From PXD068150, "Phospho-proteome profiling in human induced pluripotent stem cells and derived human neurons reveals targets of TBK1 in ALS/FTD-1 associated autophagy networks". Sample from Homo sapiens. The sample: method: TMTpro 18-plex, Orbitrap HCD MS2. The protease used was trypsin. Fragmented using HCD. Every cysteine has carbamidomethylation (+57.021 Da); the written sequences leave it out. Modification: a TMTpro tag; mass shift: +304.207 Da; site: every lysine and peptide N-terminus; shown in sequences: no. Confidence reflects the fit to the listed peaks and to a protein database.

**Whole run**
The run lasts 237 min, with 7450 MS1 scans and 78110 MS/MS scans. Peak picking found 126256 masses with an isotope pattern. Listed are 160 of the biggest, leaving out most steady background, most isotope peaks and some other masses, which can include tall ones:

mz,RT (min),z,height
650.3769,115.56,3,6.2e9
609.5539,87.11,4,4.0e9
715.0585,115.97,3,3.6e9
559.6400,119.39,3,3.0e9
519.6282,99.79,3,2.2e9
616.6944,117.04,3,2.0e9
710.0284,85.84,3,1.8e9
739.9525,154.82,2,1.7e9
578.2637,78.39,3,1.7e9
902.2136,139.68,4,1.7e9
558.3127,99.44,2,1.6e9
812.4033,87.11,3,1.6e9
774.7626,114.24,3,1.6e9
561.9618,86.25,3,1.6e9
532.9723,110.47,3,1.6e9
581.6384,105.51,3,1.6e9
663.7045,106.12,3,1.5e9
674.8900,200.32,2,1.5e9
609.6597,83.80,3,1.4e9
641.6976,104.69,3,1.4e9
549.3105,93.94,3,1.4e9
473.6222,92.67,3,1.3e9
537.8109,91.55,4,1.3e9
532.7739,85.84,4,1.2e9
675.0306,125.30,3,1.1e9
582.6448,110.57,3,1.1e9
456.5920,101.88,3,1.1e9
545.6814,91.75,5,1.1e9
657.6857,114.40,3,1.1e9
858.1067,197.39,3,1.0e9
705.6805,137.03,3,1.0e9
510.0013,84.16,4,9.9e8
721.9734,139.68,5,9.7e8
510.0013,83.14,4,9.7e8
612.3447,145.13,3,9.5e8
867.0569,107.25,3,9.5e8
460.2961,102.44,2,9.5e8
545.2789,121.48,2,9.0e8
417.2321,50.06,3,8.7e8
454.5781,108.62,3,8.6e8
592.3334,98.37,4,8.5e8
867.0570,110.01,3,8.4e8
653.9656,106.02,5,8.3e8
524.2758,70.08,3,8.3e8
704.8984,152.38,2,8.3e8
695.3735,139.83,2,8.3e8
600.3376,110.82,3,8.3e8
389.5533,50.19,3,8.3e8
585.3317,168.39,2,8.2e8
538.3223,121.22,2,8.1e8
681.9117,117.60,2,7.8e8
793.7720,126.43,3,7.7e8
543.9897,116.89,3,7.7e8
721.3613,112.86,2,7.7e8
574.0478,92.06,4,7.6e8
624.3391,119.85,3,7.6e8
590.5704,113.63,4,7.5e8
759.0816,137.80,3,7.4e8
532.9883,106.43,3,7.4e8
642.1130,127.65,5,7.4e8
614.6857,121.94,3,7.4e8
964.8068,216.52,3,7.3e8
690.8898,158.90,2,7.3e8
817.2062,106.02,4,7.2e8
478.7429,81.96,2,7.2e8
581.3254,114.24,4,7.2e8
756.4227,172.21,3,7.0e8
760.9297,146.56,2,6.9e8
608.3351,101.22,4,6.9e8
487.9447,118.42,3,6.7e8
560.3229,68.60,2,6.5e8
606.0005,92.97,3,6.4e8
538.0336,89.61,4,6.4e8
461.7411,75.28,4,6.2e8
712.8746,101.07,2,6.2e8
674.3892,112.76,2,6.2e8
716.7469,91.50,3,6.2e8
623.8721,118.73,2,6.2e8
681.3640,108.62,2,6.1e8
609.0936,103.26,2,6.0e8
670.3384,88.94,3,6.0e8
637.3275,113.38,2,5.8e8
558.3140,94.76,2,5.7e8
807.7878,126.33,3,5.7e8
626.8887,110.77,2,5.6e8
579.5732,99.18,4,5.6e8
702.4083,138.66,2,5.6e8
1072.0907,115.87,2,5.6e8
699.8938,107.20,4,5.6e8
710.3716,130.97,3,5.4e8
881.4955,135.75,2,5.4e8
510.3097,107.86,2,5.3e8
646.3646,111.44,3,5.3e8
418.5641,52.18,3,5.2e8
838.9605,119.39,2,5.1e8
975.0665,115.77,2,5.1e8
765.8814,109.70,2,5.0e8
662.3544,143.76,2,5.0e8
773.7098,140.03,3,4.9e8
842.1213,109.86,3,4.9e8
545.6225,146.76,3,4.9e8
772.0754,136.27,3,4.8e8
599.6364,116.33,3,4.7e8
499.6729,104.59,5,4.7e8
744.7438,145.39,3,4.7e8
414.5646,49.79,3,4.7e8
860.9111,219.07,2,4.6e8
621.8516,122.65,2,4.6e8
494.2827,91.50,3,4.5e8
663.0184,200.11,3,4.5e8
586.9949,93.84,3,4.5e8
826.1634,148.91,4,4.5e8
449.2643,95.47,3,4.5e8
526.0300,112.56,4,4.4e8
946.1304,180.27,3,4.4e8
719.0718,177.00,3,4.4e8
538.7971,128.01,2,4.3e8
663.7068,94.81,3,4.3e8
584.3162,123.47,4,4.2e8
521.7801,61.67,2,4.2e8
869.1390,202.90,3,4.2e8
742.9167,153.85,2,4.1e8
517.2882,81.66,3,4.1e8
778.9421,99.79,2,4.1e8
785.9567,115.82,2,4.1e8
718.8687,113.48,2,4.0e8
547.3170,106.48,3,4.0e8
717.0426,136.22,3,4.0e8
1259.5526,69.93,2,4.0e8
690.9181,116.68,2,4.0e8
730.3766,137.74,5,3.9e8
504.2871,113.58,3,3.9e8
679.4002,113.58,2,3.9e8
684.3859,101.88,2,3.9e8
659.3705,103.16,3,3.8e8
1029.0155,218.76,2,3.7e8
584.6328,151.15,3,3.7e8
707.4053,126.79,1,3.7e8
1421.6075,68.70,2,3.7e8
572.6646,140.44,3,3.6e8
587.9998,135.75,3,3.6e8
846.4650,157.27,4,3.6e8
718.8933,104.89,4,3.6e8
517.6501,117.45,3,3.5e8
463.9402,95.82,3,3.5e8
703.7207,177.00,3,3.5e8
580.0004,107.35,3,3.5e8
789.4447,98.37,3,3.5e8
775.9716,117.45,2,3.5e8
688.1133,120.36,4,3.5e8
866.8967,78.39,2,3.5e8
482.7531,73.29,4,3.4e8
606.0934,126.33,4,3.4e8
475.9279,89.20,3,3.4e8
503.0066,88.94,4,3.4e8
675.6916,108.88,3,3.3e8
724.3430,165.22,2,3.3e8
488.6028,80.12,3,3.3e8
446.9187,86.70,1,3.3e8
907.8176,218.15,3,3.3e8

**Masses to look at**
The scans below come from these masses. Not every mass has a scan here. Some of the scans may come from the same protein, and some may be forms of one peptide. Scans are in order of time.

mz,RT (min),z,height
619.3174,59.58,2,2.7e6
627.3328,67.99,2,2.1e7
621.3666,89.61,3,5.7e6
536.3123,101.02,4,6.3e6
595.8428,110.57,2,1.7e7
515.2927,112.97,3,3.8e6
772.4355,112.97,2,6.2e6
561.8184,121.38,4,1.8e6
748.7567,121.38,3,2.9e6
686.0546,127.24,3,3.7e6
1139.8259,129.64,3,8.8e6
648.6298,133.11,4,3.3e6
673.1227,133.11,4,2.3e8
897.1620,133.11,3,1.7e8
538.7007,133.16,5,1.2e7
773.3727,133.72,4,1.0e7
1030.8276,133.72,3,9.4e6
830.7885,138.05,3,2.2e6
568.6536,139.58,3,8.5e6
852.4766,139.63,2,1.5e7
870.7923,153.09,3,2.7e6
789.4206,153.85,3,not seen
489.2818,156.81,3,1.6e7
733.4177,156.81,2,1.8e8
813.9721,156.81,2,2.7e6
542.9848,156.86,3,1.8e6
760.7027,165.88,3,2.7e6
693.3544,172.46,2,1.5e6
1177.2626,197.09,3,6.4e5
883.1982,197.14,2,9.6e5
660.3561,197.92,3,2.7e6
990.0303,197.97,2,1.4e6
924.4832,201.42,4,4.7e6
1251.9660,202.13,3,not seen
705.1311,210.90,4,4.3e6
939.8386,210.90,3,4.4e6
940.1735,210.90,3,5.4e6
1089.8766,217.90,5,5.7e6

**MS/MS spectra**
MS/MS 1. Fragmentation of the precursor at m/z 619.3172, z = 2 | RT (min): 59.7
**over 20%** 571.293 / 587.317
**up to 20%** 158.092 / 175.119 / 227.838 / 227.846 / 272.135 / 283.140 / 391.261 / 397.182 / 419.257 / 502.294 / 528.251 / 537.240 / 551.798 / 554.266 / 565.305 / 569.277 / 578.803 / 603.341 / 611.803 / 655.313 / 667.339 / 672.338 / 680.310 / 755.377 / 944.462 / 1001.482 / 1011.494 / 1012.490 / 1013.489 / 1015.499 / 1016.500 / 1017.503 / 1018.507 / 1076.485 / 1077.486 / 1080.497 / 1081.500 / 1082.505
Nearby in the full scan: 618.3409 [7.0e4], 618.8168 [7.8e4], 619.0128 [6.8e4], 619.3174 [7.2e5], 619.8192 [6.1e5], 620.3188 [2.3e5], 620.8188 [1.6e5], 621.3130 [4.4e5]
Top hit: NM[Oxidation]TPGQNR
Probability correct: 99%
Peak annotations: 175.119 (y1); 571.293 (y5); 672.338 (y6); 419.257 (b1); 667.339 (b3); 158.092 (y1-NH3); 272.135 (y2-NH3); 554.266 (y5-NH3); 655.313 (y6-NH3); 755.377 (y7-CH4SO); 502.294 (b2-CH4SO); 603.341 (b3-CH4SO); 391.261 (a1); 587.317 (precursor-CH4SO++); 283.140 (internal PGQ); 397.182 (internal PGQN)

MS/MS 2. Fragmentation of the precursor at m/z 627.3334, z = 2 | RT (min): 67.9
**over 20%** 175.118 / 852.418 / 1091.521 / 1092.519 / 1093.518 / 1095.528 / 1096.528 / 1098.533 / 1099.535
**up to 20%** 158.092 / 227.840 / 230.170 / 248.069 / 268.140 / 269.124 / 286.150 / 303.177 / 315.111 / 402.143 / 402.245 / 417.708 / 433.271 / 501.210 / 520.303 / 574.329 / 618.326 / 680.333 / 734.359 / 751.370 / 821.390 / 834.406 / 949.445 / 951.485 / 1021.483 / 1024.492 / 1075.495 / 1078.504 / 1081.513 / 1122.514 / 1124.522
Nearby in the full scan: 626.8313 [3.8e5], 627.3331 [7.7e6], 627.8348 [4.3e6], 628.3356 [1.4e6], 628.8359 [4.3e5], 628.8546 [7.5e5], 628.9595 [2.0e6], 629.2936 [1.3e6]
Top hit: QSCATVQR
Probability correct: 99%
Peak annotations: 175.118 (y1); 303.177 (y2); 402.245 (y3); 574.329 (y5); 734.359 (y6); 821.390 (y7); 433.271 (b1); 520.303 (b2); 680.333 (b3); 751.370 (b4); 852.418 (b5); 951.485 (b6); 158.092 (y1-NH3); 286.150 (y2-NH3); 834.406 (b5-H2O); 618.326 (precursor-H2O++)

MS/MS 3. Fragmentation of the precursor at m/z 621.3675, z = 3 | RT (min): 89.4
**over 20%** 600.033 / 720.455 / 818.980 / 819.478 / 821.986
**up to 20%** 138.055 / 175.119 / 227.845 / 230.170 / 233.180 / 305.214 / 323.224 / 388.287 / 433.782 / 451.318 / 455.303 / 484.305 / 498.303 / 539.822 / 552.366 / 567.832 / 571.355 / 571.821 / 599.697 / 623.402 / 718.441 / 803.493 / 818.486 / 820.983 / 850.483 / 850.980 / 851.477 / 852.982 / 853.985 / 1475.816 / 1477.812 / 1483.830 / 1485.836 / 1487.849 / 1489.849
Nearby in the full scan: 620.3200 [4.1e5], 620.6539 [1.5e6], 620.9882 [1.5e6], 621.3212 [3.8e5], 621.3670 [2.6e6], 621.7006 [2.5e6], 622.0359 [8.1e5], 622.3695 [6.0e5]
Top hit: KEEM[Oxidation]PATK
Probability correct: 99%
Peak annotations: 451.318 (y1); 552.366 (y2); 623.402 (y3); 720.455 (y4); 433.782 (b2++); 498.303 (b3++); 571.821 (b4++); 803.493 (y5-CH4SO); 600.033 (precursor-CH4SO+++); 305.214 (whole tag)

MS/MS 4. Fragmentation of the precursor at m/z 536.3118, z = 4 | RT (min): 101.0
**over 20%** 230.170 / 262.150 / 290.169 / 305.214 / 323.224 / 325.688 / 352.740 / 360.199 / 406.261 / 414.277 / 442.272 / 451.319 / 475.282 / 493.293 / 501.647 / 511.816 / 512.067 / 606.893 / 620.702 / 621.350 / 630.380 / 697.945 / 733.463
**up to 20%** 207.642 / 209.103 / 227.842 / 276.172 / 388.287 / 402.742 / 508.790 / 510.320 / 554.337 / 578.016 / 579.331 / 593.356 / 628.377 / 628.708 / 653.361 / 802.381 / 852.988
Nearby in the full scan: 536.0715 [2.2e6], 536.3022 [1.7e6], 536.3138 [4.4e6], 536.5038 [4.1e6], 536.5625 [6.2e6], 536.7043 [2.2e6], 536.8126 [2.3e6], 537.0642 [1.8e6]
Top hit: HHAS[Phospho]ISELKK
Probability correct: 98%
Peak annotations: 451.319 (y1); 606.893 (y5++); 442.272 (b1); 579.331 (b2); 290.169 (b2++); 325.688 (b3++); 697.945 (y7-H3PO4++); 733.463 (y8-H3PO4++); 360.199 (b4-H3PO4++); 414.277 (a1); 511.816 (precursor-H3PO4++++); 209.103 (internal HA); 305.214 (whole tag); 512.067 (precursor-H3PO4++++ isotope)

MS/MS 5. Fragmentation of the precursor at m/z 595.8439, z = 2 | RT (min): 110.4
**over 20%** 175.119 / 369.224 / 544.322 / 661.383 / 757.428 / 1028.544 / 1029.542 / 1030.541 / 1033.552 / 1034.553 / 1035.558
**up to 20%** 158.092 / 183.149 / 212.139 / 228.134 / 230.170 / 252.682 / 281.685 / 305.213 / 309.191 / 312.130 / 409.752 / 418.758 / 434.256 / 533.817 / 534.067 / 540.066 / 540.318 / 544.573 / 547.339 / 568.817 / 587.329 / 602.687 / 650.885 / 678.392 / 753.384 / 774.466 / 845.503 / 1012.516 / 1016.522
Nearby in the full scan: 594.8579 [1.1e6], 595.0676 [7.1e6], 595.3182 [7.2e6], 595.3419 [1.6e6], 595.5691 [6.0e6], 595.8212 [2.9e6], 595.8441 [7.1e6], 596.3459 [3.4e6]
Top hit: ELNLAGNR
Probability correct: 99%
Peak annotations: 175.119 (y1); 757.428 (y7); 434.256 (b1); 547.339 (b2); 661.383 (b3); 774.466 (b4); 845.503 (b5); 158.092 (y1-NH3); 587.329 (precursor-NH3++); 305.213 (whole tag)

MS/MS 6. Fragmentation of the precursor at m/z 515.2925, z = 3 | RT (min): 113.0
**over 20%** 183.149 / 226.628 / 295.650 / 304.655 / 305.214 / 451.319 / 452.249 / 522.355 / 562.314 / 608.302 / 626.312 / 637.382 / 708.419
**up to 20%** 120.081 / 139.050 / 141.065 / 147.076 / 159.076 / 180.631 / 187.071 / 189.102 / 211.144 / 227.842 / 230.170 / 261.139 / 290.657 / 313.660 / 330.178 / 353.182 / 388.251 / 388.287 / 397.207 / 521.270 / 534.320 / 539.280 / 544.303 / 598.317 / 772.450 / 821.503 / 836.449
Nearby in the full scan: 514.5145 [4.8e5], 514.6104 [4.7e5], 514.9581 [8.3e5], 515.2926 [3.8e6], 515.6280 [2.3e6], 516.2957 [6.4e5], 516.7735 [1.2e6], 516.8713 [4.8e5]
Top hit: M[Oxidation]SSPLADAK
Probability correct: 99%
Peak annotations: 451.319 (y1); 522.355 (y2); 637.382 (y3); 708.419 (y4); 821.503 (y5); 452.249 (b1); 539.280 (b2); 626.312 (b3); 836.449 (b5); 521.270 (b2-H2O); 562.314 (b3-CH4SO); 608.302 (b3-H2O); 772.450 (b5-CH4SO); 598.317 (a3); 159.076 (internal AD-CO); 183.149 (internal PL-CO); 187.071 (internal AD); 211.144 (internal PL); 397.207 (internal PLAD); 305.214 (whole tag)

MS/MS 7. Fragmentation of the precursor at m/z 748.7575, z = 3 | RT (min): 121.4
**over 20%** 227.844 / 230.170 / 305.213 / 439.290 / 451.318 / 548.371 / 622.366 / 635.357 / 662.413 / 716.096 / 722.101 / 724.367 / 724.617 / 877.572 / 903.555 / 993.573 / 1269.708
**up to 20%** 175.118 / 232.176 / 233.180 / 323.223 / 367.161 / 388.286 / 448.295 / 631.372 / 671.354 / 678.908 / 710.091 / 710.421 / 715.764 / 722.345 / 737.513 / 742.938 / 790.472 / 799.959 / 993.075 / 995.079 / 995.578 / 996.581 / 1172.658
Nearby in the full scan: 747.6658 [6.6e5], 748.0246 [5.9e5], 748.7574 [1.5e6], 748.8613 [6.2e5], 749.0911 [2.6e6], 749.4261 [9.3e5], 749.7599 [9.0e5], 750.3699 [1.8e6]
Top hit: KAS[Phospho]PPGDLQNPK
Probability correct: 99%
Peak annotations: 451.318 (y1); 548.371 (y2); 662.413 (y3); 790.472 (y4); 903.555 (y5); 1172.658 (y8); 1269.708 (y9); 635.357 (y9++); 737.513 (b1); 671.354 (b7++); 877.572 (b3-H3PO4); 439.290 (b3-H3PO4++); 622.366 (b7-H3PO4++); 678.908 (b8-H3PO4++); 742.938 (b9-H3PO4++); 799.959 (b10-H3PO4++); 716.096 (precursor-H3PO4+++); 367.161 (internal PPGD); 305.213 (whole tag)

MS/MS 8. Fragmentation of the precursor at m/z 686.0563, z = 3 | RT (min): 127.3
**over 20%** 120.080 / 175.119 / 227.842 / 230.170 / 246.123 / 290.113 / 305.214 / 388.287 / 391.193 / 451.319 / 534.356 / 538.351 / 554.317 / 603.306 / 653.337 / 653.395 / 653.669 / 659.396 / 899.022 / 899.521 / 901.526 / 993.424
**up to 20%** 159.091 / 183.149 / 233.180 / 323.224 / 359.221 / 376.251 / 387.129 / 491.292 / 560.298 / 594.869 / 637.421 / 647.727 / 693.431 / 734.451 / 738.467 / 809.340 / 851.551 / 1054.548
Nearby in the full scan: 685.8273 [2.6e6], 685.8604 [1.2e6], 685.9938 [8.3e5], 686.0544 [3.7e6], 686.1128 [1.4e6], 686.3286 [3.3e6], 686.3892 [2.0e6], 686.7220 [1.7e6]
Top hit: AS[Phospho]DKDITVSK
Probability correct: 99%
Peak annotations: 451.319 (y1); 538.351 (y2); 637.421 (y3); 738.467 (y4); 851.551 (y5); 376.251 (b1); 603.306 (b5++); 560.298 (b3-H3PO4); 554.317 (b5-H3PO4++); 653.395 (precursor-H3PO4+++); 305.214 (whole tag)

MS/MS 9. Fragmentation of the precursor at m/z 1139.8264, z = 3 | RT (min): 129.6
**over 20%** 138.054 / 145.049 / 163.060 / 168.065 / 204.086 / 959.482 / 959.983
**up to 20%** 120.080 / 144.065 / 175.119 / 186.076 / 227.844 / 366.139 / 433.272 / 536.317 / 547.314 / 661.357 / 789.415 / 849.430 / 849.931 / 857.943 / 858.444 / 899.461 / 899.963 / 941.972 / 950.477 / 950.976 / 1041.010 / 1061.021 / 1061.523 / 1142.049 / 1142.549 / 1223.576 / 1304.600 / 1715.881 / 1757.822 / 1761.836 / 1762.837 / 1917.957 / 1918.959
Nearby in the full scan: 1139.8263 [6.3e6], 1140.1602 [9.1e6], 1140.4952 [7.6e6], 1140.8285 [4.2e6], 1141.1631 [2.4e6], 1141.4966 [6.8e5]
Top hit: QNNGAFN[Glycan:HexNAc2Hex8]ETLFR
Probability correct: 90%
Peak annotations: 175.119 (y1); 536.317 (y4); 433.272 (b1); 547.314 (b2); 661.357 (b3); 789.415 (b5); 138.054 (oxonium HexNAc fragment); 144.065 (oxonium HexNAc fragment); 168.065 (oxonium HexNAc-2H2O); 186.076 (oxonium HexNAc-H2O); 204.086 (oxonium HexNAc); 366.139 (oxonium HexHexNAc); 857.943 (Y0++); 959.482 (Y1++); 1061.021 (Y2++); 1142.049 (Y3++); 1917.957 (Y1); 120.080 (imm F); 858.444 (Y0++ isotope); 959.983 (Y1++ isotope); 1061.523 (Y2++ isotope); 1142.549 (Y3++ isotope); 1918.959 (Y1 isotope)

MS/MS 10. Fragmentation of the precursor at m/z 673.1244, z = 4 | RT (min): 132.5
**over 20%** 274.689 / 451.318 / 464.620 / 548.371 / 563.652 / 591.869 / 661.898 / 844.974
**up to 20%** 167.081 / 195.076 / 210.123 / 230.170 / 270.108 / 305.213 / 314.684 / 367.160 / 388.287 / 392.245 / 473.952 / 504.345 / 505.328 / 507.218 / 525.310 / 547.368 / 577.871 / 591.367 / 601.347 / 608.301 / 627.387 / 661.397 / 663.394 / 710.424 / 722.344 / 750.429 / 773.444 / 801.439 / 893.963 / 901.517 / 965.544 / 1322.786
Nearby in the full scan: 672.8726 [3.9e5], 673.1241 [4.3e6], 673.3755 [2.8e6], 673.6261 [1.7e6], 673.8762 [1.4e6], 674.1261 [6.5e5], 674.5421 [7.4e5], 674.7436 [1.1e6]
Against scan 7, the neutral mass is about 445.22 Da heavier. Shared peaks include scan 7's y1 and y2. Shifted by that mass, divided by the ion's charge: scan 7's b7++ to 893.963 (b12++ here).
Top hit: SISASKAS[Phospho]PPGDLQNPK
Probability correct: 99%
Peak annotations: 451.318 (y1); 548.371 (y2); 274.689 (y2++); 392.245 (b1); 505.328 (b2); 663.394 (b4); 750.429 (b5); 591.869 (b6++); 627.387 (b7++); 893.963 (b12++); 773.444 (y4-NH3); 1322.786 (b8-H3PO4); 661.898 (b8-H3PO4++); 710.424 (b9-H3PO4++); 844.974 (b12-H3PO4++); 901.517 (b13-H3PO4++); 965.544 (b14-H3PO4++); 270.108 (internal PGD); 367.160 (internal PPGD); 504.345 (internal KA); 608.301 (internal PPGDLQ); 305.213 (whole tag)

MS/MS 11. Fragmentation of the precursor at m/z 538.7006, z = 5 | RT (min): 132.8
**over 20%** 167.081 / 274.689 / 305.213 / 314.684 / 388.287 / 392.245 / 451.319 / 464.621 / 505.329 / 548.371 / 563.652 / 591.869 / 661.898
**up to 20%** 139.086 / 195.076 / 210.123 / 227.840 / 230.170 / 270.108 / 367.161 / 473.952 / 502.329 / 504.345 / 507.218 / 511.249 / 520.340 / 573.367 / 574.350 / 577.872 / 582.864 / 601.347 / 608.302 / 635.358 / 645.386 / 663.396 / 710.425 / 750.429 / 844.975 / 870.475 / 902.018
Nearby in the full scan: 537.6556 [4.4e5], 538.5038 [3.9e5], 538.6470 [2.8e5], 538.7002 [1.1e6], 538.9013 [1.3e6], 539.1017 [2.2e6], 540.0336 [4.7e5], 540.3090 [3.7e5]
The same neutral mass as scan 10, in a different charge state and at about the same time. Shared peaks include scan 10's b1, b2, b4, b5, b6++, y1, y2 and y2++.
Top hit: SISASKAS[Phospho]PPGDLQNPK
Probability correct: 95%
Peak annotations: 451.319 (y1); 548.371 (y2); 274.689 (y2++); 635.358 (y9++); 392.245 (b1); 505.329 (b2); 663.396 (b4); 750.429 (b5); 591.869 (b6++); 574.350 (b3-H2O); 645.386 (b4-H2O); 582.864 (b6-H2O++); 661.898 (b8-H3PO4++); 710.425 (b9-H3PO4++); 844.975 (b12-H3PO4++); 270.108 (internal PGD); 367.161 (internal PPGD); 502.329 (internal SK-H2O); 504.345 (internal KA); 511.249 (internal PGDLQ); 520.340 (internal SK); 608.302 (internal PPGDLQ); 305.213 (whole tag)

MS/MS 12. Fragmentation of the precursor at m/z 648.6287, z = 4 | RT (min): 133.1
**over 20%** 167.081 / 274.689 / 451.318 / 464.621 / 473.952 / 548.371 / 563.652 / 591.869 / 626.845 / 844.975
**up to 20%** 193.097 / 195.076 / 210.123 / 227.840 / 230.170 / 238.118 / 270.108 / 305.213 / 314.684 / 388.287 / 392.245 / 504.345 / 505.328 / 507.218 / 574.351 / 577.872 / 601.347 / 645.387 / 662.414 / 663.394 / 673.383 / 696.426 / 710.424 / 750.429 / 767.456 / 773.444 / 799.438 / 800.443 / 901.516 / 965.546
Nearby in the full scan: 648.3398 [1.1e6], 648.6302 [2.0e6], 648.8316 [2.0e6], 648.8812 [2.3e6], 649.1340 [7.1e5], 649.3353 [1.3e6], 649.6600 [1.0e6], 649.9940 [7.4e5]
Top hit: no peptide assigned

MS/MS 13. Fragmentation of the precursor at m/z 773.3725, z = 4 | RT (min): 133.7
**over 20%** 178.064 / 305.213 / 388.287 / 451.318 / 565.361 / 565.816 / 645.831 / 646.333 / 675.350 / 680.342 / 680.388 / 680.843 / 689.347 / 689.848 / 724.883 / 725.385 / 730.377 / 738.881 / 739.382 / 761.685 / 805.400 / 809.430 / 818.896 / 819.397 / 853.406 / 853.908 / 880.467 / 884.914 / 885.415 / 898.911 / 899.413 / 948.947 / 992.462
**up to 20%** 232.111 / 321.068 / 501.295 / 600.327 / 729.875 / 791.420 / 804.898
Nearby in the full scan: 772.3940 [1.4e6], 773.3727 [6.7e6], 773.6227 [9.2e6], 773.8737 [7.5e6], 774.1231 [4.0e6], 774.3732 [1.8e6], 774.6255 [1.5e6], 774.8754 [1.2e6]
Top hit: RPIGSWECSVCCVSNNAEDNK
Probability correct: 99%
Peak annotations: 451.318 (y1); 565.361 (y2); 680.388 (y3); 809.430 (y4); 880.467 (y5); 501.295 (b6++); 565.816 (b7++); 645.831 (b8++); 689.347 (b9++); 738.881 (b10++); 818.896 (b11++); 898.911 (b12++); 791.420 (y4-H2O); 680.342 (b9-H2O++); 729.875 (b10-H2O++); 321.068 (internal CC); 305.213 (whole tag); 646.333 (b8++ isotope); 680.843 (b9-H2O++ isotope); 689.848 (b9++ isotope); 730.377 (b10-H2O++ isotope); 739.382 (b10++ isotope); 819.397 (b11++ isotope); 899.413 (b12++ isotope)

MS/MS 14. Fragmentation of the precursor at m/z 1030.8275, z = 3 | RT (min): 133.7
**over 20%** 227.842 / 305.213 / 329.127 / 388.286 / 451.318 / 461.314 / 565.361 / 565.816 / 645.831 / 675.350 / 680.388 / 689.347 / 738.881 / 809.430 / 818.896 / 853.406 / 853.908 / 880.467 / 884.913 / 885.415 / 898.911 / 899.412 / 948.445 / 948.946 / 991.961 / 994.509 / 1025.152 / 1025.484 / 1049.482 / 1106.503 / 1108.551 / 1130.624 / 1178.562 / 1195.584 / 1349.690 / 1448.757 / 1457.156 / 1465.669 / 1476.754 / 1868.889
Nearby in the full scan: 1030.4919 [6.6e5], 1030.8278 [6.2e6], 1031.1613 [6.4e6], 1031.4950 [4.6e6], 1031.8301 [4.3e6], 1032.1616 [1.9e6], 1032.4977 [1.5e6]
The same neutral mass as scan 13, at another charge and at about the same time. Shared peaks include scan 13's b10++, b11++, b12++, y1, y2, y3, y4 and y5.
Top hit: RPIGSWECSVCCVSNNAEDNK
Probability correct: 99%
Peak annotations: 451.318 (y1); 565.361 (y2); 680.388 (y3); 809.430 (y4); 880.467 (y5); 994.509 (y6); 1108.551 (y7); 1195.584 (y8); 461.314 (b1); 1130.624 (b7); 565.816 (b7++); 645.831 (b8++); 689.347 (b9++); 1476.754 (b10); 738.881 (b10++); 818.896 (b11++); 898.911 (b12++); 948.445 (b13++); 991.961 (b14++); 1178.562 (y8-NH3); 1448.757 (a10); 1025.152 (precursor-NH3+++); 305.213 (whole tag); 899.412 (b12++ isotope); 948.946 (b13++ isotope); 1025.484 (precursor-NH3+++ isotope)

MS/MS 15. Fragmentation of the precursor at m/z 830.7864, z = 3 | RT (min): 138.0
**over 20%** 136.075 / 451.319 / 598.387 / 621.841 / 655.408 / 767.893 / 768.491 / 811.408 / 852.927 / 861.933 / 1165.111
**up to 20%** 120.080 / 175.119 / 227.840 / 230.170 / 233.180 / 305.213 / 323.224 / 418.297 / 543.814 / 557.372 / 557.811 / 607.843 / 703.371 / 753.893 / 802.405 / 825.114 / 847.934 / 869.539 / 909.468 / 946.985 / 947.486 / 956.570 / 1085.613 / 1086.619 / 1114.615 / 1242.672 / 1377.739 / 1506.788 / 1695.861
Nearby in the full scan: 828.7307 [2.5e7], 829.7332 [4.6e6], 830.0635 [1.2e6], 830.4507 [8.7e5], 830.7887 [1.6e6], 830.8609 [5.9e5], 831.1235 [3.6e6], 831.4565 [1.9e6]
Top hit: IRPGEQEQYESTIGFK
Probability correct: 99%
Peak annotations: 451.319 (y1); 598.387 (y2); 655.408 (y3); 768.491 (y4); 869.539 (y5); 956.570 (y6); 1085.613 (y7); 418.297 (b1); 1114.615 (b7); 557.811 (b7++); 1242.672 (b8); 621.841 (b8++); 703.371 (b9++); 767.893 (b10++); 811.408 (b11++); 861.933 (b12++); 946.985 (b14++); 557.372 (b2-NH3); 802.405 (b11-H2O++); 852.927 (b12-H2O++); 909.468 (b13-H2O++); 1086.619 (a7); 825.114 (precursor-NH3+++); 120.080 (imm F); 136.075 (imm Y); 305.213 (whole tag); 947.486 (b14++ isotope)

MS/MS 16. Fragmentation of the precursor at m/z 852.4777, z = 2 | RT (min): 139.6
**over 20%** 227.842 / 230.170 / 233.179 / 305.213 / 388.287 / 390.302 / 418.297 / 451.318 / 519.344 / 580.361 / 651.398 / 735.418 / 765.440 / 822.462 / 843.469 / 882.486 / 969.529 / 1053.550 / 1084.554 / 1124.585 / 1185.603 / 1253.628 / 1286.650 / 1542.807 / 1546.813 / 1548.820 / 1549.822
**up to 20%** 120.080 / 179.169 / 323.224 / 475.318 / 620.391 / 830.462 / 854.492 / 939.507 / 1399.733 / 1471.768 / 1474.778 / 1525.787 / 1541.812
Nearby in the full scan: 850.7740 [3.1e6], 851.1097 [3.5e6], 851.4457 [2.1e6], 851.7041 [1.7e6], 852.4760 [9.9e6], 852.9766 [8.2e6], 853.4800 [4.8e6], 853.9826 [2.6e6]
Top hit: LTTDFGNAEK
Probability correct: 99%
Peak annotations: 451.318 (y1); 580.361 (y2); 651.398 (y3); 765.440 (y4); 822.462 (y5); 969.529 (y6); 1084.554 (y7); 1185.603 (y8); 1286.650 (y9); 418.297 (b1); 519.344 (b2); 620.391 (b3); 735.418 (b4); 882.486 (b5); 939.507 (b6); 1053.550 (b7); 1124.585 (b8); 1253.628 (b9); 390.302 (a1); 854.492 (a5); 843.469 (precursor-H2O++); 120.080 (imm F); 305.213 (whole tag)

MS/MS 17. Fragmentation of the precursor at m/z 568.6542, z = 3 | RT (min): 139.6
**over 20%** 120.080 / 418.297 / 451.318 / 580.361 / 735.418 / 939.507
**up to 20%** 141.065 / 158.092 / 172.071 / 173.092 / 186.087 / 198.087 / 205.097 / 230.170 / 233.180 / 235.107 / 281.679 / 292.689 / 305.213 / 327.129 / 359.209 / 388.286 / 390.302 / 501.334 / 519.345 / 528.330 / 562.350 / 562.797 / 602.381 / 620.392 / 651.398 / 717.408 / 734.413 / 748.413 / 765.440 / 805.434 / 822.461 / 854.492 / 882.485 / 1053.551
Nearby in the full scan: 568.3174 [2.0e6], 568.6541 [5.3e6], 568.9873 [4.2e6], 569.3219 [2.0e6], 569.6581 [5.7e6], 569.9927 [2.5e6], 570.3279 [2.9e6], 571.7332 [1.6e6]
The same neutral mass as scan 16, in a different charge state and at about the same time. Shared peaks include scan 16's b5, b6, b7, y1, y2, y3, y4 and y5.
Top hit: LTTDFGNAEK
Probability correct: 99%
Peak annotations: 451.318 (y1); 580.361 (y2); 651.398 (y3); 765.440 (y4); 822.461 (y5); 418.297 (b1); 519.345 (b2); 620.392 (b3); 735.418 (b4); 882.485 (b5); 939.507 (b6); 1053.551 (b7); 562.350 (y2-H2O); 281.679 (y2-H2O++); 748.413 (y4-NH3); 805.434 (y5-NH3); 501.334 (b2-H2O); 602.381 (b3-H2O); 717.408 (b4-H2O); 390.302 (a1); 854.492 (a5); 158.092 (internal NA-CO); 172.071 (internal GN); 186.087 (internal NA); 205.097 (internal FG); 120.080 (imm F); 305.213 (whole tag)

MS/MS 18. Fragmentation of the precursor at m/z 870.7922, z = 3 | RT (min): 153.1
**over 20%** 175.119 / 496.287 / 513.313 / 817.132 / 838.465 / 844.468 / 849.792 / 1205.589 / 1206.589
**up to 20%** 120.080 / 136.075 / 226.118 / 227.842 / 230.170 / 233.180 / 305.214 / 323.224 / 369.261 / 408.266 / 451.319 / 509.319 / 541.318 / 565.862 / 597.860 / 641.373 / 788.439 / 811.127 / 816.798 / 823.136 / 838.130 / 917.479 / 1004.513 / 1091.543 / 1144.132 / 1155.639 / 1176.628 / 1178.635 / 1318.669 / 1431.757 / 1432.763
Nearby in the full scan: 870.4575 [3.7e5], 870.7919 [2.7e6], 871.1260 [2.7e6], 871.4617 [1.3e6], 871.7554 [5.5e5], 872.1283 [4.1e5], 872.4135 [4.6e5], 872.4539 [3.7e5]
Top hit: KQM[Oxidation]S[Phospho]LLNSSEFQPQIR
Probability correct: 99%
Peak annotations: 175.119 (y1); 513.313 (y4); 641.373 (y5); 788.439 (y6); 917.479 (y7); 1004.513 (y8); 1091.543 (y9); 1205.589 (y10); 1318.669 (y11); 1431.757 (y12); 369.261 (b1++); 496.287 (y4-NH3); 541.318 (b4-H3PO4++); 597.860 (b5-H3PO4++); 838.130 (precursor-H3PO4+++); 120.080 (imm F); 305.214 (whole tag); 1206.589 (y10 isotope); 1432.763 (y12 isotope)

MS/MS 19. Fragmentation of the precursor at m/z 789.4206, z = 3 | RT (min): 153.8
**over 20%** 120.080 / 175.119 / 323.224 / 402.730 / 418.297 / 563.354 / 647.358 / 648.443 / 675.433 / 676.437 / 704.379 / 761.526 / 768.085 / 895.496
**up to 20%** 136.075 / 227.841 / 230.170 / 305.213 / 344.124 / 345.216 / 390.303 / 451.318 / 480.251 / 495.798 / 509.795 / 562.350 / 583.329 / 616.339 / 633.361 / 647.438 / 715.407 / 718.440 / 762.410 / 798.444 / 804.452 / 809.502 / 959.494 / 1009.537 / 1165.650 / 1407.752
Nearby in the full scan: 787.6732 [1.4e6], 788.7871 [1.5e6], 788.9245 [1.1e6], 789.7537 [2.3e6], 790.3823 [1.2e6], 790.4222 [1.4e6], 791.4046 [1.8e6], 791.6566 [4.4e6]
Top hit: RIDDTIFQNPM[Oxidation]VQEAIR
Probability correct: 99%
Peak annotations: 175.119 (y1); 616.339 (y5); 715.407 (y6); 959.494 (y8); 480.251 (y8++); 345.216 (b3++); 804.452 (b4); 402.730 (b4++); 509.795 (b6++); 1165.650 (b7); 583.329 (b7++); 647.358 (b8++); 1407.752 (b9); 704.379 (b9++); 798.444 (y7-CH4SO); 895.496 (y8-CH4SO); 1009.537 (y9-CH4SO); 768.085 (precursor-CH4SO+++); 120.080 (imm F); 305.213 (whole tag)

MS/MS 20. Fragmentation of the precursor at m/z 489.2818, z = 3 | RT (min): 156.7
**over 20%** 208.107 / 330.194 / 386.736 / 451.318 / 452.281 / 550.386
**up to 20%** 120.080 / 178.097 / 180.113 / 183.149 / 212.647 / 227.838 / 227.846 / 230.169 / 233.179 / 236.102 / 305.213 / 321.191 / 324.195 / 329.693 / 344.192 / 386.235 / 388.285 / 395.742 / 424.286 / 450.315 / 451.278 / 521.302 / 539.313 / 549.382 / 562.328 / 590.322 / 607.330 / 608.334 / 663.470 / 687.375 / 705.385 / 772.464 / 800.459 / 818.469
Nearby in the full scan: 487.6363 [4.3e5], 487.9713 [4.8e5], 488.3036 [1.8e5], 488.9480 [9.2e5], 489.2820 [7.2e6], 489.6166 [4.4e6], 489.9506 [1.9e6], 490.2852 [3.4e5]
Top hit: FSS[Phospho]PIVK
Probability correct: 99%
Peak annotations: 451.318 (y1); 550.386 (y2); 663.470 (y3); 452.281 (b1); 539.313 (b2); 521.302 (b2-H2O); 608.334 (b3-H3PO4); 705.385 (b4-H3PO4); 818.469 (b5-H3PO4); 424.286 (a1); 120.080 (imm F); 305.213 (whole tag)

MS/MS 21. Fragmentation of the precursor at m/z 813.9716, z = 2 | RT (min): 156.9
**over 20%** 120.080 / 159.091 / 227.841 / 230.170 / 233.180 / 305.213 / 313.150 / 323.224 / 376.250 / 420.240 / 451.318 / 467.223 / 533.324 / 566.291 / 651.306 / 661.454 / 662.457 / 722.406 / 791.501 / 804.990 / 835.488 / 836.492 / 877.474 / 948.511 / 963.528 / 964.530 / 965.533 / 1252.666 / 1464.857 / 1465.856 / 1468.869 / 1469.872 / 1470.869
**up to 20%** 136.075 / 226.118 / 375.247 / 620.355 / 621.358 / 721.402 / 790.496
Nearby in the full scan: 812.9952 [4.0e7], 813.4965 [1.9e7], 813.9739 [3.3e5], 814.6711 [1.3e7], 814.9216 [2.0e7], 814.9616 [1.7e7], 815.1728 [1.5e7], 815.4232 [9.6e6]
Top hit: ACDILAIDK
Probability correct: 90%
Peak annotations: 451.318 (y1); 376.250 (b1); 651.306 (b3); 877.474 (b5); 948.511 (b6); 305.213 (whole tag)
Probably mixed in: DLSTIEPLK [z=2] - 533.324 (b2); 620.355 (b3); 661.454 (y3); 721.402 (b4); 790.496 (y4); 963.528 (b6)

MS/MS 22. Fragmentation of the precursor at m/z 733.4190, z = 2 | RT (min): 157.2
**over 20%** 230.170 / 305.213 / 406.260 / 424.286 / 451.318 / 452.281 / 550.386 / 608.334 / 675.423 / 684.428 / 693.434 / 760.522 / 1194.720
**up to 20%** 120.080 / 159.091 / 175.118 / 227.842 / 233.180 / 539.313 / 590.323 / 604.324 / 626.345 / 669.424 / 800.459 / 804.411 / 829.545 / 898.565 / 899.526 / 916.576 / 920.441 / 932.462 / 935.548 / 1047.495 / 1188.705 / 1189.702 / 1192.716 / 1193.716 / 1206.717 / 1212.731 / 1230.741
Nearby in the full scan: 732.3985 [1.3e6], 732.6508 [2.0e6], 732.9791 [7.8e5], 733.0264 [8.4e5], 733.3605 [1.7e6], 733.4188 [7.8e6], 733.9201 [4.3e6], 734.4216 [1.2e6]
The same neutral mass as scan 20, at another charge and at about the same time. Recurring here: scan 20's b1, b2, y1 and y2.
Top hit: FSS[Phospho]PIVK
Probability correct: 99%
Peak annotations: 451.318 (y1); 550.386 (y2); 760.522 (y4); 452.281 (b1); 539.313 (b2); 829.545 (y5-H3PO4); 916.576 (y6-H3PO4); 608.334 (b3-H3PO4); 424.286 (a1); 684.428 (precursor-H3PO4++); 120.080 (imm F); 305.213 (whole tag)

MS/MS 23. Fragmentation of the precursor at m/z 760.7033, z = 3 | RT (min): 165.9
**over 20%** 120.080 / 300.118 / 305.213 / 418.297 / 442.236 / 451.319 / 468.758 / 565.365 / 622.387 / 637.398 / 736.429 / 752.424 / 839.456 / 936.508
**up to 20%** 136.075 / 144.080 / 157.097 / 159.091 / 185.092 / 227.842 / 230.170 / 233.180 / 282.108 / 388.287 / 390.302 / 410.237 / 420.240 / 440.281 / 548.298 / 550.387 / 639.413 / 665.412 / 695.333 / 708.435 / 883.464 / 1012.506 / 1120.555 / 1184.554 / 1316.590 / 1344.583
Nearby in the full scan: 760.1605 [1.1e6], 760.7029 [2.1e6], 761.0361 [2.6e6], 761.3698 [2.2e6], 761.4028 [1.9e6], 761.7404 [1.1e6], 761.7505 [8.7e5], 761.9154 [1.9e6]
Top hit: LFGNM[Oxidation]EGDCPSDWK
Probability correct: 99%
Peak annotations: 451.319 (y1); 637.398 (y2); 752.424 (y3); 839.456 (y4); 936.508 (y5); 468.758 (y5++); 418.297 (b1); 565.365 (b2); 622.387 (b3); 736.429 (b4); 883.464 (b5); 1012.506 (b6); 1184.554 (b8); 1344.583 (b9); 1120.555 (b8-CH4SO); 390.302 (a1); 708.435 (a4); 1316.590 (a9); 157.097 (internal PS-CO); 185.092 (internal PS); 282.108 (internal PSD-H2O); 300.118 (internal PSD); 120.080 (imm F); 159.091 (imm W); 305.213 (whole tag)

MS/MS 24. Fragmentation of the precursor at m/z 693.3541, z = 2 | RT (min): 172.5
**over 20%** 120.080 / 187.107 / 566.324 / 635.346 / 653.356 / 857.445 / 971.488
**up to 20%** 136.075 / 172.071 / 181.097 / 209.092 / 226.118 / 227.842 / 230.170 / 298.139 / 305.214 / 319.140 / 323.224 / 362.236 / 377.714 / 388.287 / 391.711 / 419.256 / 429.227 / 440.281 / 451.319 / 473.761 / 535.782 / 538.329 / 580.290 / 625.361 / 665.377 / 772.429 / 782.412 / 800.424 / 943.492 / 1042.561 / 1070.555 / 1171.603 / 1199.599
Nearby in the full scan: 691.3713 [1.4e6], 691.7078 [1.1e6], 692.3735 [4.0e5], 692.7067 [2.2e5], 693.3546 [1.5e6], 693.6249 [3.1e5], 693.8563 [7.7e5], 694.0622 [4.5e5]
Top hit: GGFSFGNVEPA
Probability correct: 99%
Peak annotations: 187.107 (y2); 362.236 (b1); 419.256 (b2); 566.324 (b3); 653.356 (b4); 800.424 (b5); 857.445 (b6); 971.488 (b7); 1070.555 (b8); 1199.599 (b9); 298.139 (y3-H2O); 635.346 (b4-H2O); 782.412 (b5-H2O); 538.329 (a3); 625.361 (a4); 772.429 (a5); 943.492 (a7); 1042.561 (a8); 1171.603 (a9); 172.071 (internal GN); 319.140 (internal FGN); 120.080 (imm F); 305.214 (whole tag)

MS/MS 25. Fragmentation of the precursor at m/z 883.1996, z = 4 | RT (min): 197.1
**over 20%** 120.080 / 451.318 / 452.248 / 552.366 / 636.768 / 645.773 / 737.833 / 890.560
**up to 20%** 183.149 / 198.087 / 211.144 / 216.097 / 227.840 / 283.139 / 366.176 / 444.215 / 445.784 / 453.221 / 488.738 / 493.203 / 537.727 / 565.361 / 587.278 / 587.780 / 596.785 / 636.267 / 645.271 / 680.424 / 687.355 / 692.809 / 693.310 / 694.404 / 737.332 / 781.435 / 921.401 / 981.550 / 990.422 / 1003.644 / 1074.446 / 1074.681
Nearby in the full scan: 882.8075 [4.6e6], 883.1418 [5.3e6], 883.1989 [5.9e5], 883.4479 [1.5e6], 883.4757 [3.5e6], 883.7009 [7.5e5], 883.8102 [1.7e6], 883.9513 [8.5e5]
Top hit: SSS[Phospho]AGFSFGTGVINSTPAPANTIVTSENK
Probability correct: 25%
Also possible: SS[Phospho]SAGFSFGTGVINSTPAPANTIVTSENK (25%); S[Phospho]SSAGFSFGTGVINSTPAPANTIVTSENK (10%)
The peaks do not settle the modification site.
Peak annotations for the first candidate: 451.318 (y1); 565.361 (y2); 694.404 (y3); 781.435 (y4); 981.550 (y6); 921.401 (b6); 990.422 (b7-H2O); 120.080 (imm F)

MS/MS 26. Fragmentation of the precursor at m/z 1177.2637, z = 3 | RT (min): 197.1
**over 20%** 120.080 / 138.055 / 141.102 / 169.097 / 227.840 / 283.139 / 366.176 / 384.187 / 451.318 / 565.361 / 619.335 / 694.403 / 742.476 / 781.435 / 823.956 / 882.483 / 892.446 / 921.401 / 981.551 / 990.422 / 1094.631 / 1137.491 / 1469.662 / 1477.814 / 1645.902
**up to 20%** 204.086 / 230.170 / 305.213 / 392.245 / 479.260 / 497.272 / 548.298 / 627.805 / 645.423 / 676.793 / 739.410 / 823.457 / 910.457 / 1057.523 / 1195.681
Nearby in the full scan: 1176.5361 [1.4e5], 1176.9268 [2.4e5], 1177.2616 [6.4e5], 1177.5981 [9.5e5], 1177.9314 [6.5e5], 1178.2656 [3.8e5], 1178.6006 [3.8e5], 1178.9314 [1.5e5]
Top hit: SSS[Phospho]AGFSFGTGVINSTPAPANTIVTSENK
Probability correct: 55%
Also possible: SS[Phospho]SAGFSFGTGVINSTPAPANTIVTSENK (40%)
The peaks do not settle the modification site.
Peak annotations for the first candidate: 451.318 (y1); 565.361 (y2); 694.403 (y3); 781.435 (y4); 882.483 (y5); 981.551 (y6); 1094.631 (y7); 1195.681 (y8); 1477.814 (y11); 739.410 (y11++); 1645.902 (y13); 823.457 (y13++); 392.245 (b1); 921.401 (b6); 1469.662 (b12); 548.298 (b3-H3PO4); 619.335 (b4-H3PO4); 910.457 (b7-H3PO4); 990.422 (b7-H2O); 1057.523 (b8-H3PO4); 1137.491 (b8-H2O); 141.102 (internal PA-CO); 169.097 (internal PA); 283.139 (internal PAN); 384.187 (internal PANT); 497.272 (internal PANTI); 120.080 (imm F); 305.213 (whole tag); 823.956 (y13++ isotope)

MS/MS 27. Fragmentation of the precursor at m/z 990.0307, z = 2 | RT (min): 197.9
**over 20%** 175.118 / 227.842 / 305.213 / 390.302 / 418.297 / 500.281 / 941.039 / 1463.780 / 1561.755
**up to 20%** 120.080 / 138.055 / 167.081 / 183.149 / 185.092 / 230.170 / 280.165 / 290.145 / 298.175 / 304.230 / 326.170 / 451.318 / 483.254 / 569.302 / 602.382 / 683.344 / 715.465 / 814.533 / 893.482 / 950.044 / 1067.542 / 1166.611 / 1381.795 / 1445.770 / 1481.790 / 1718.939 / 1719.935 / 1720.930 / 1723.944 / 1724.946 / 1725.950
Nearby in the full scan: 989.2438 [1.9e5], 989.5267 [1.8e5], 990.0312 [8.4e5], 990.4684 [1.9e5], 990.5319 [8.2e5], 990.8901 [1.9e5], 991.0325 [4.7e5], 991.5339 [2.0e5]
Top hit: IPSIVSSPLNS[Phospho]PLDR
Probability correct: 98%
Peak annotations: 175.118 (y1); 290.145 (y2); 500.281 (y4); 1561.755 (y14); 418.297 (b1); 602.382 (b3); 715.465 (b4); 814.533 (b5); 483.254 (y4-NH3); 569.302 (y5-H3PO4); 683.344 (y6-H3PO4); 893.482 (y8-H3PO4); 1067.542 (y10-H3PO4); 1166.611 (y11-H3PO4); 1463.780 (y14-H3PO4); 1381.795 (b11-H3PO4); 390.302 (a1); 941.039 (precursor-H3PO4++); 167.081 (internal PS-H2O); 185.092 (internal PS); 280.165 (internal PSI-H2O); 298.175 (internal PSI); 326.170 (internal PLD); 305.213 (whole tag)

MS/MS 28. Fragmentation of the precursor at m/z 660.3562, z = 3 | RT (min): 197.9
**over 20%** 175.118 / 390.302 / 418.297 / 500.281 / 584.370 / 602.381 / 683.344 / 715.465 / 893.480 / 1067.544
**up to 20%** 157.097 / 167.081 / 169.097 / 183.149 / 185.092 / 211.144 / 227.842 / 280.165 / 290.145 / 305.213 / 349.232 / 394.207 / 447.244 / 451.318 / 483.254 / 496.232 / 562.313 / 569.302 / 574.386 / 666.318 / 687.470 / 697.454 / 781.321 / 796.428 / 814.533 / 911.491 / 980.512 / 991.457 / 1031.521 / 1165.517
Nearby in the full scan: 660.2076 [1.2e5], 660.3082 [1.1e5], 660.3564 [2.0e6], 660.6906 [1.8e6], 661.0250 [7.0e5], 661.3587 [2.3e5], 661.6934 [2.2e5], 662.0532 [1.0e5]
The same neutral mass as scan 27, in a different charge state and at about the same time. The peaks in common include that scan's b1, b3, b4, b5, y1, y2 and y4.
Top hit: IPSIVSSPLNS[Phospho]PLDR
Probability correct: 99%
Peak annotations: 175.118 (y1); 290.145 (y2); 500.281 (y4); 781.321 (y6); 991.457 (y8); 496.232 (y8++); 1165.517 (y10); 418.297 (b1); 602.381 (b3); 715.465 (b4); 814.533 (b5); 483.254 (y4-NH3); 569.302 (y5-H3PO4); 683.344 (y6-H3PO4); 796.428 (y7-H3PO4); 893.480 (y8-H3PO4); 447.244 (y8-H3PO4++); 980.512 (y9-H3PO4); 1067.544 (y10-H3PO4); 584.370 (b3-H2O); 697.454 (b4-H2O); 390.302 (a1); 574.386 (a3); 687.470 (a4); 157.097 (internal PS-CO); 167.081 (internal PS-H2O); 183.149 (internal PL-CO); 185.092 (internal PS); 211.144 (internal PL); 305.213 (whole tag)

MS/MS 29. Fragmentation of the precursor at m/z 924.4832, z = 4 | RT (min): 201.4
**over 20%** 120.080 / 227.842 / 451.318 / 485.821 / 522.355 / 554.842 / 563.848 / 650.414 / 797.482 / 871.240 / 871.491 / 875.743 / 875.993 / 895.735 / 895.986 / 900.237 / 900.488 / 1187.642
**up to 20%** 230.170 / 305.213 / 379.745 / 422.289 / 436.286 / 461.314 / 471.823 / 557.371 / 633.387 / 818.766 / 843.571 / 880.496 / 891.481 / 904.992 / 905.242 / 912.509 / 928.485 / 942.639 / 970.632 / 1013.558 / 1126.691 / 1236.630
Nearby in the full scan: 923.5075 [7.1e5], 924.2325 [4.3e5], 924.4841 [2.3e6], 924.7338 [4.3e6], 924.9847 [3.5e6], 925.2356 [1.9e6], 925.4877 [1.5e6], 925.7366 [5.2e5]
Top hit: RIPSIVSS[Phospho]PLNS[Phospho]PLDRSGIDITDFQAK
Probability correct: 70%
Also possible: RIPSIVSS[Phospho]PLNSPLDRS[Phospho]GIDITDFQAK (15%)
The peaks do not settle the modification site.
Peak annotations for the first candidate: 451.318 (y1); 522.355 (y2); 650.414 (y3); 797.482 (y4); 912.509 (y5); 1013.558 (y6); 461.314 (b1); 379.745 (b4++); 436.286 (b5++); 970.632 (b6); 485.821 (b6++); 633.387 (y3-NH3); 557.371 (b2-NH3); 1126.691 (b8-H3PO4); 563.848 (b8-H3PO4++); 942.639 (a6); 120.080 (imm F); 305.213 (whole tag)

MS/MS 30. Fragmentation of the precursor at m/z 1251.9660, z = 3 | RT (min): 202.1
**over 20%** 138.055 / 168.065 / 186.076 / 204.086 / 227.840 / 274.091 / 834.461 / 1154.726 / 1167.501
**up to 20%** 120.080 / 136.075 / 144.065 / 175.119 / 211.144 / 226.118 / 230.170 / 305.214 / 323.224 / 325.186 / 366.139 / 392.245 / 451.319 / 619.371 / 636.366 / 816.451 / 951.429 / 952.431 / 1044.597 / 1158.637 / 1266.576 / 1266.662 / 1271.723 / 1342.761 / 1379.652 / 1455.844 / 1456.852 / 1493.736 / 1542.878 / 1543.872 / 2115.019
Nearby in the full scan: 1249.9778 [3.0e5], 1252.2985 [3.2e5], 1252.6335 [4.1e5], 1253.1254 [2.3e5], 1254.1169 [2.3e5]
Top hit: SLNSQPLNLALSPQQS[Phospho]AQLLVSETSCQVSNR
Probability correct: 70%
Also possible: SLNSQPLNLALS[Phospho]PQQSAQLLVSETSCQVSNR (20%)
The peaks do not settle the modification site.
Peak annotations for the first candidate: 175.119 (y1); 951.429 (y8); 1167.501 (y10); 1266.576 (y11); 1379.652 (y12); 392.245 (b1); 619.371 (b3); 834.461 (b5); 1044.597 (b7); 1158.637 (b8); 1271.723 (b9); 1342.761 (b10); 1455.844 (b11); 1542.878 (b12); 816.451 (b5-H2O); 325.186 (internal PLN); 305.214 (whole tag); 952.431 (y8 isotope); 1456.852 (b11 isotope); 1543.872 (b12 isotope)

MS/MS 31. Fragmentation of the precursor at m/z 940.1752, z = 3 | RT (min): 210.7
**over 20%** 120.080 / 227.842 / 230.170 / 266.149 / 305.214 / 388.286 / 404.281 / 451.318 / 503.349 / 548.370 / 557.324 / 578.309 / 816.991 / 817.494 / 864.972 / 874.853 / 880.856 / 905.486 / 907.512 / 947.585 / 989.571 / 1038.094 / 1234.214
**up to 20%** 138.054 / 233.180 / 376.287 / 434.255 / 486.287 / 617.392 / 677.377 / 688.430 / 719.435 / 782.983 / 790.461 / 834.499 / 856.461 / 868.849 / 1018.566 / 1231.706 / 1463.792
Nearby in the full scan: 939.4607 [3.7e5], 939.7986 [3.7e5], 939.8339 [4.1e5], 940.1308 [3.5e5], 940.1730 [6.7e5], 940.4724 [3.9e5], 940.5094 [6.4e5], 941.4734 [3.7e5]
Top hit: EGSVLDILKS[Phospho]PGFAS[Phospho]PK picked at isotope +1
Probability correct: 99%
Peak annotations: 451.318 (y1); 548.370 (y2); 434.255 (b1); 578.309 (b3); 677.377 (b4); 790.461 (b5); 905.486 (b6); 1018.566 (b7); 617.392 (y3-H3PO4); 688.430 (y4-H3PO4); 989.571 (y7-H3PO4); 816.991 (b10-H3PO4++); 120.080 (imm F); 305.214 (whole tag); 817.494 (b10-H3PO4++ isotope)

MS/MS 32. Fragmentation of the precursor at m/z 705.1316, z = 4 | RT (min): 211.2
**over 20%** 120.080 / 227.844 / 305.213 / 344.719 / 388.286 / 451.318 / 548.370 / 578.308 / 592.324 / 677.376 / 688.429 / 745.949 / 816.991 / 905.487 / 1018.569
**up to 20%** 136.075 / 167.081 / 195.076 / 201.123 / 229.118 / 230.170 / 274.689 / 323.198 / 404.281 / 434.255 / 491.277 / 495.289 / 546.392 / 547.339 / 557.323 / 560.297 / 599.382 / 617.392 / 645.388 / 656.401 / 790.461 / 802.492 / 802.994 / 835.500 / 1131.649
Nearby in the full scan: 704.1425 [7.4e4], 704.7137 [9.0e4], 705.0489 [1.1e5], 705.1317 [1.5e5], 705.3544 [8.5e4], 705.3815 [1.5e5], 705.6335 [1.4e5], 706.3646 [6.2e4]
Top hit: EGSVLDILKS[Phospho]PGFAS[Phospho]PK
Probability correct: 99%
Peak annotations: 451.318 (y1); 548.370 (y2); 274.689 (y2++); 434.255 (b1); 491.277 (b2); 578.308 (b3); 677.376 (b4); 790.461 (b5); 905.487 (b6); 1018.569 (b7); 1131.649 (b8); 617.392 (y3-H3PO4); 688.429 (y4-H3PO4); 344.719 (y4-H3PO4++); 835.500 (y5-H3PO4); 495.289 (y7-H3PO4++); 560.297 (b3-H2O); 816.991 (b10-H3PO4++); 201.123 (internal LD-CO); 229.118 (internal LD); 546.392 (internal LK); 120.080 (imm F); 305.213 (whole tag)

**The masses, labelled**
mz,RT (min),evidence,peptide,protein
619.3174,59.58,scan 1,NM[Oxidation]TPGQNR,NUP153
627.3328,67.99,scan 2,QSCATVQR,DFFA
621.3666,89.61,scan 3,KEEM[Oxidation]PATK,NUP153
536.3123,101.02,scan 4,HHAS[Phospho]ISELKK,EPB41
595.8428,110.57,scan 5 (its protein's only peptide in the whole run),ELNLAGNR,LRIG1 (rests on one peptide)
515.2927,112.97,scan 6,M[Oxidation]SSPLADAK,NUP153
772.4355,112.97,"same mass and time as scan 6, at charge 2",M[Oxidation]SSPLADAK,NUP153
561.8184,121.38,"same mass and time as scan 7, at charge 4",KAS[Phospho]PPGDLQNPK,DFFA
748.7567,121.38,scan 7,KAS[Phospho]PPGDLQNPK,DFFA
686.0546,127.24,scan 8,AS[Phospho]DKDITVSK,NUP153
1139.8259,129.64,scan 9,QNNGAFN[Glycan:HexNAc2Hex8]ETLFR,TFRC
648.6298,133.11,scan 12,unknown,-
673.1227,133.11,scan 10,SISASKAS[Phospho]PPGDLQNPK,DFFA
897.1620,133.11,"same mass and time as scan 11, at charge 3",SISASKAS[Phospho]PPGDLQNPK,DFFA
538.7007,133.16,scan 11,SISASKAS[Phospho]PPGDLQNPK,DFFA
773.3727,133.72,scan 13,RPIGSWECSVCCVSNNAEDNK,NUP153
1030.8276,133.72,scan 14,RPIGSWECSVCCVSNNAEDNK,NUP153
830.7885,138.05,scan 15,IRPGEQEQYESTIGFK,EPB41
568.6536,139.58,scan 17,LTTDFGNAEK,TFRC
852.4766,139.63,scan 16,LTTDFGNAEK,TFRC
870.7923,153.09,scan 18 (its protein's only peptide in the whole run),KQM[Oxidation]S[Phospho]LLNSSEFQPQIR,C2CD3 (rests on one peptide)
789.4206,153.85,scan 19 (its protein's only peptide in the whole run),RIDDTIFQNPM[Oxidation]VQEAIR,XIAP (rests on one peptide)
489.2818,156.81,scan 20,FSS[Phospho]PIVK,NUP153
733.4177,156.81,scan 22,FSS[Phospho]PIVK,NUP153
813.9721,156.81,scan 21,ACDILAIDK,DFFA
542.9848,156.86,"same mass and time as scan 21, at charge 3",ACDILAIDK,DFFA
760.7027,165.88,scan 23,LFGNM[Oxidation]EGDCPSDWK,TFRC
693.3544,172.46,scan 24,GGFSFGNVEPA,NUP153
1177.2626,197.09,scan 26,SSS[Phospho]AGFSFGTGVINSTPAPANTIVTSENK (site uncertain),NUP153
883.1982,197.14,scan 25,SSS[Phospho]AGFSFGTGVINSTPAPANTIVTSENK (only a guess),"NUP153, if the peptide is right"
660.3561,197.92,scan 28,IPSIVSSPLNS[Phospho]PLDR,NUP153
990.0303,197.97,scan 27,IPSIVSSPLNS[Phospho]PLDR,NUP153
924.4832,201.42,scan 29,RIPSIVSS[Phospho]PLNS[Phospho]PLDRSGIDITDFQAK (uncertain),"NUP153, if the peptide is right"
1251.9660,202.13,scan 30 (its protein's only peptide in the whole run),SLNSQPLNLALSPQQS[Phospho]AQLLVSETSCQVSNR (site uncertain),ERVMER34-1 (rests on one peptide)
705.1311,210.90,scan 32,EGSVLDILKS[Phospho]PGFAS[Phospho]PK,NUP153
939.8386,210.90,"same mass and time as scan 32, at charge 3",EGSVLDILKS[Phospho]PGFAS[Phospho]PK,NUP153
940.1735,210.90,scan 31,EGSVLDILKS[Phospho]PGFAS[Phospho]PK picked at isotope +1,NUP153
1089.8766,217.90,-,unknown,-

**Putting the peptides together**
- Scans 1, 3, 6, 8, 13, 14, 20, 22, 24, 26, 27, 28, 31 and 32: 10 peptides of Nuclear pore complex protein Nup153 (NUP153, P49790). These scans cover residues 191-200, 318-326, 328-342, 411-418, 527-533, 605-621, 792-812, 1017-1045 and 1072-1090 of its 1475 residues. Scans 25 and 29 may belong here too.
- Scans 2, 7, 10, 11 and 21: 4 peptides of DNA fragmentation factor subunit alpha (DFFA, O00273). These scans cover residues 46-54, 163-170 and 308-324 of its 331 residues.
- Scans 4 and 15: 2 peptides of Protein 4.1 (EPB41, P11171). These scans cover residues 451-466 and 681-690 of its 864 residues.
- Scans 9, 16, 17 and 23: 3 peptides of Transferrin receptor protein 1 (TFRC, P02786). These scans cover residues 345-358, 656-665 and 721-732 of its 760 residues.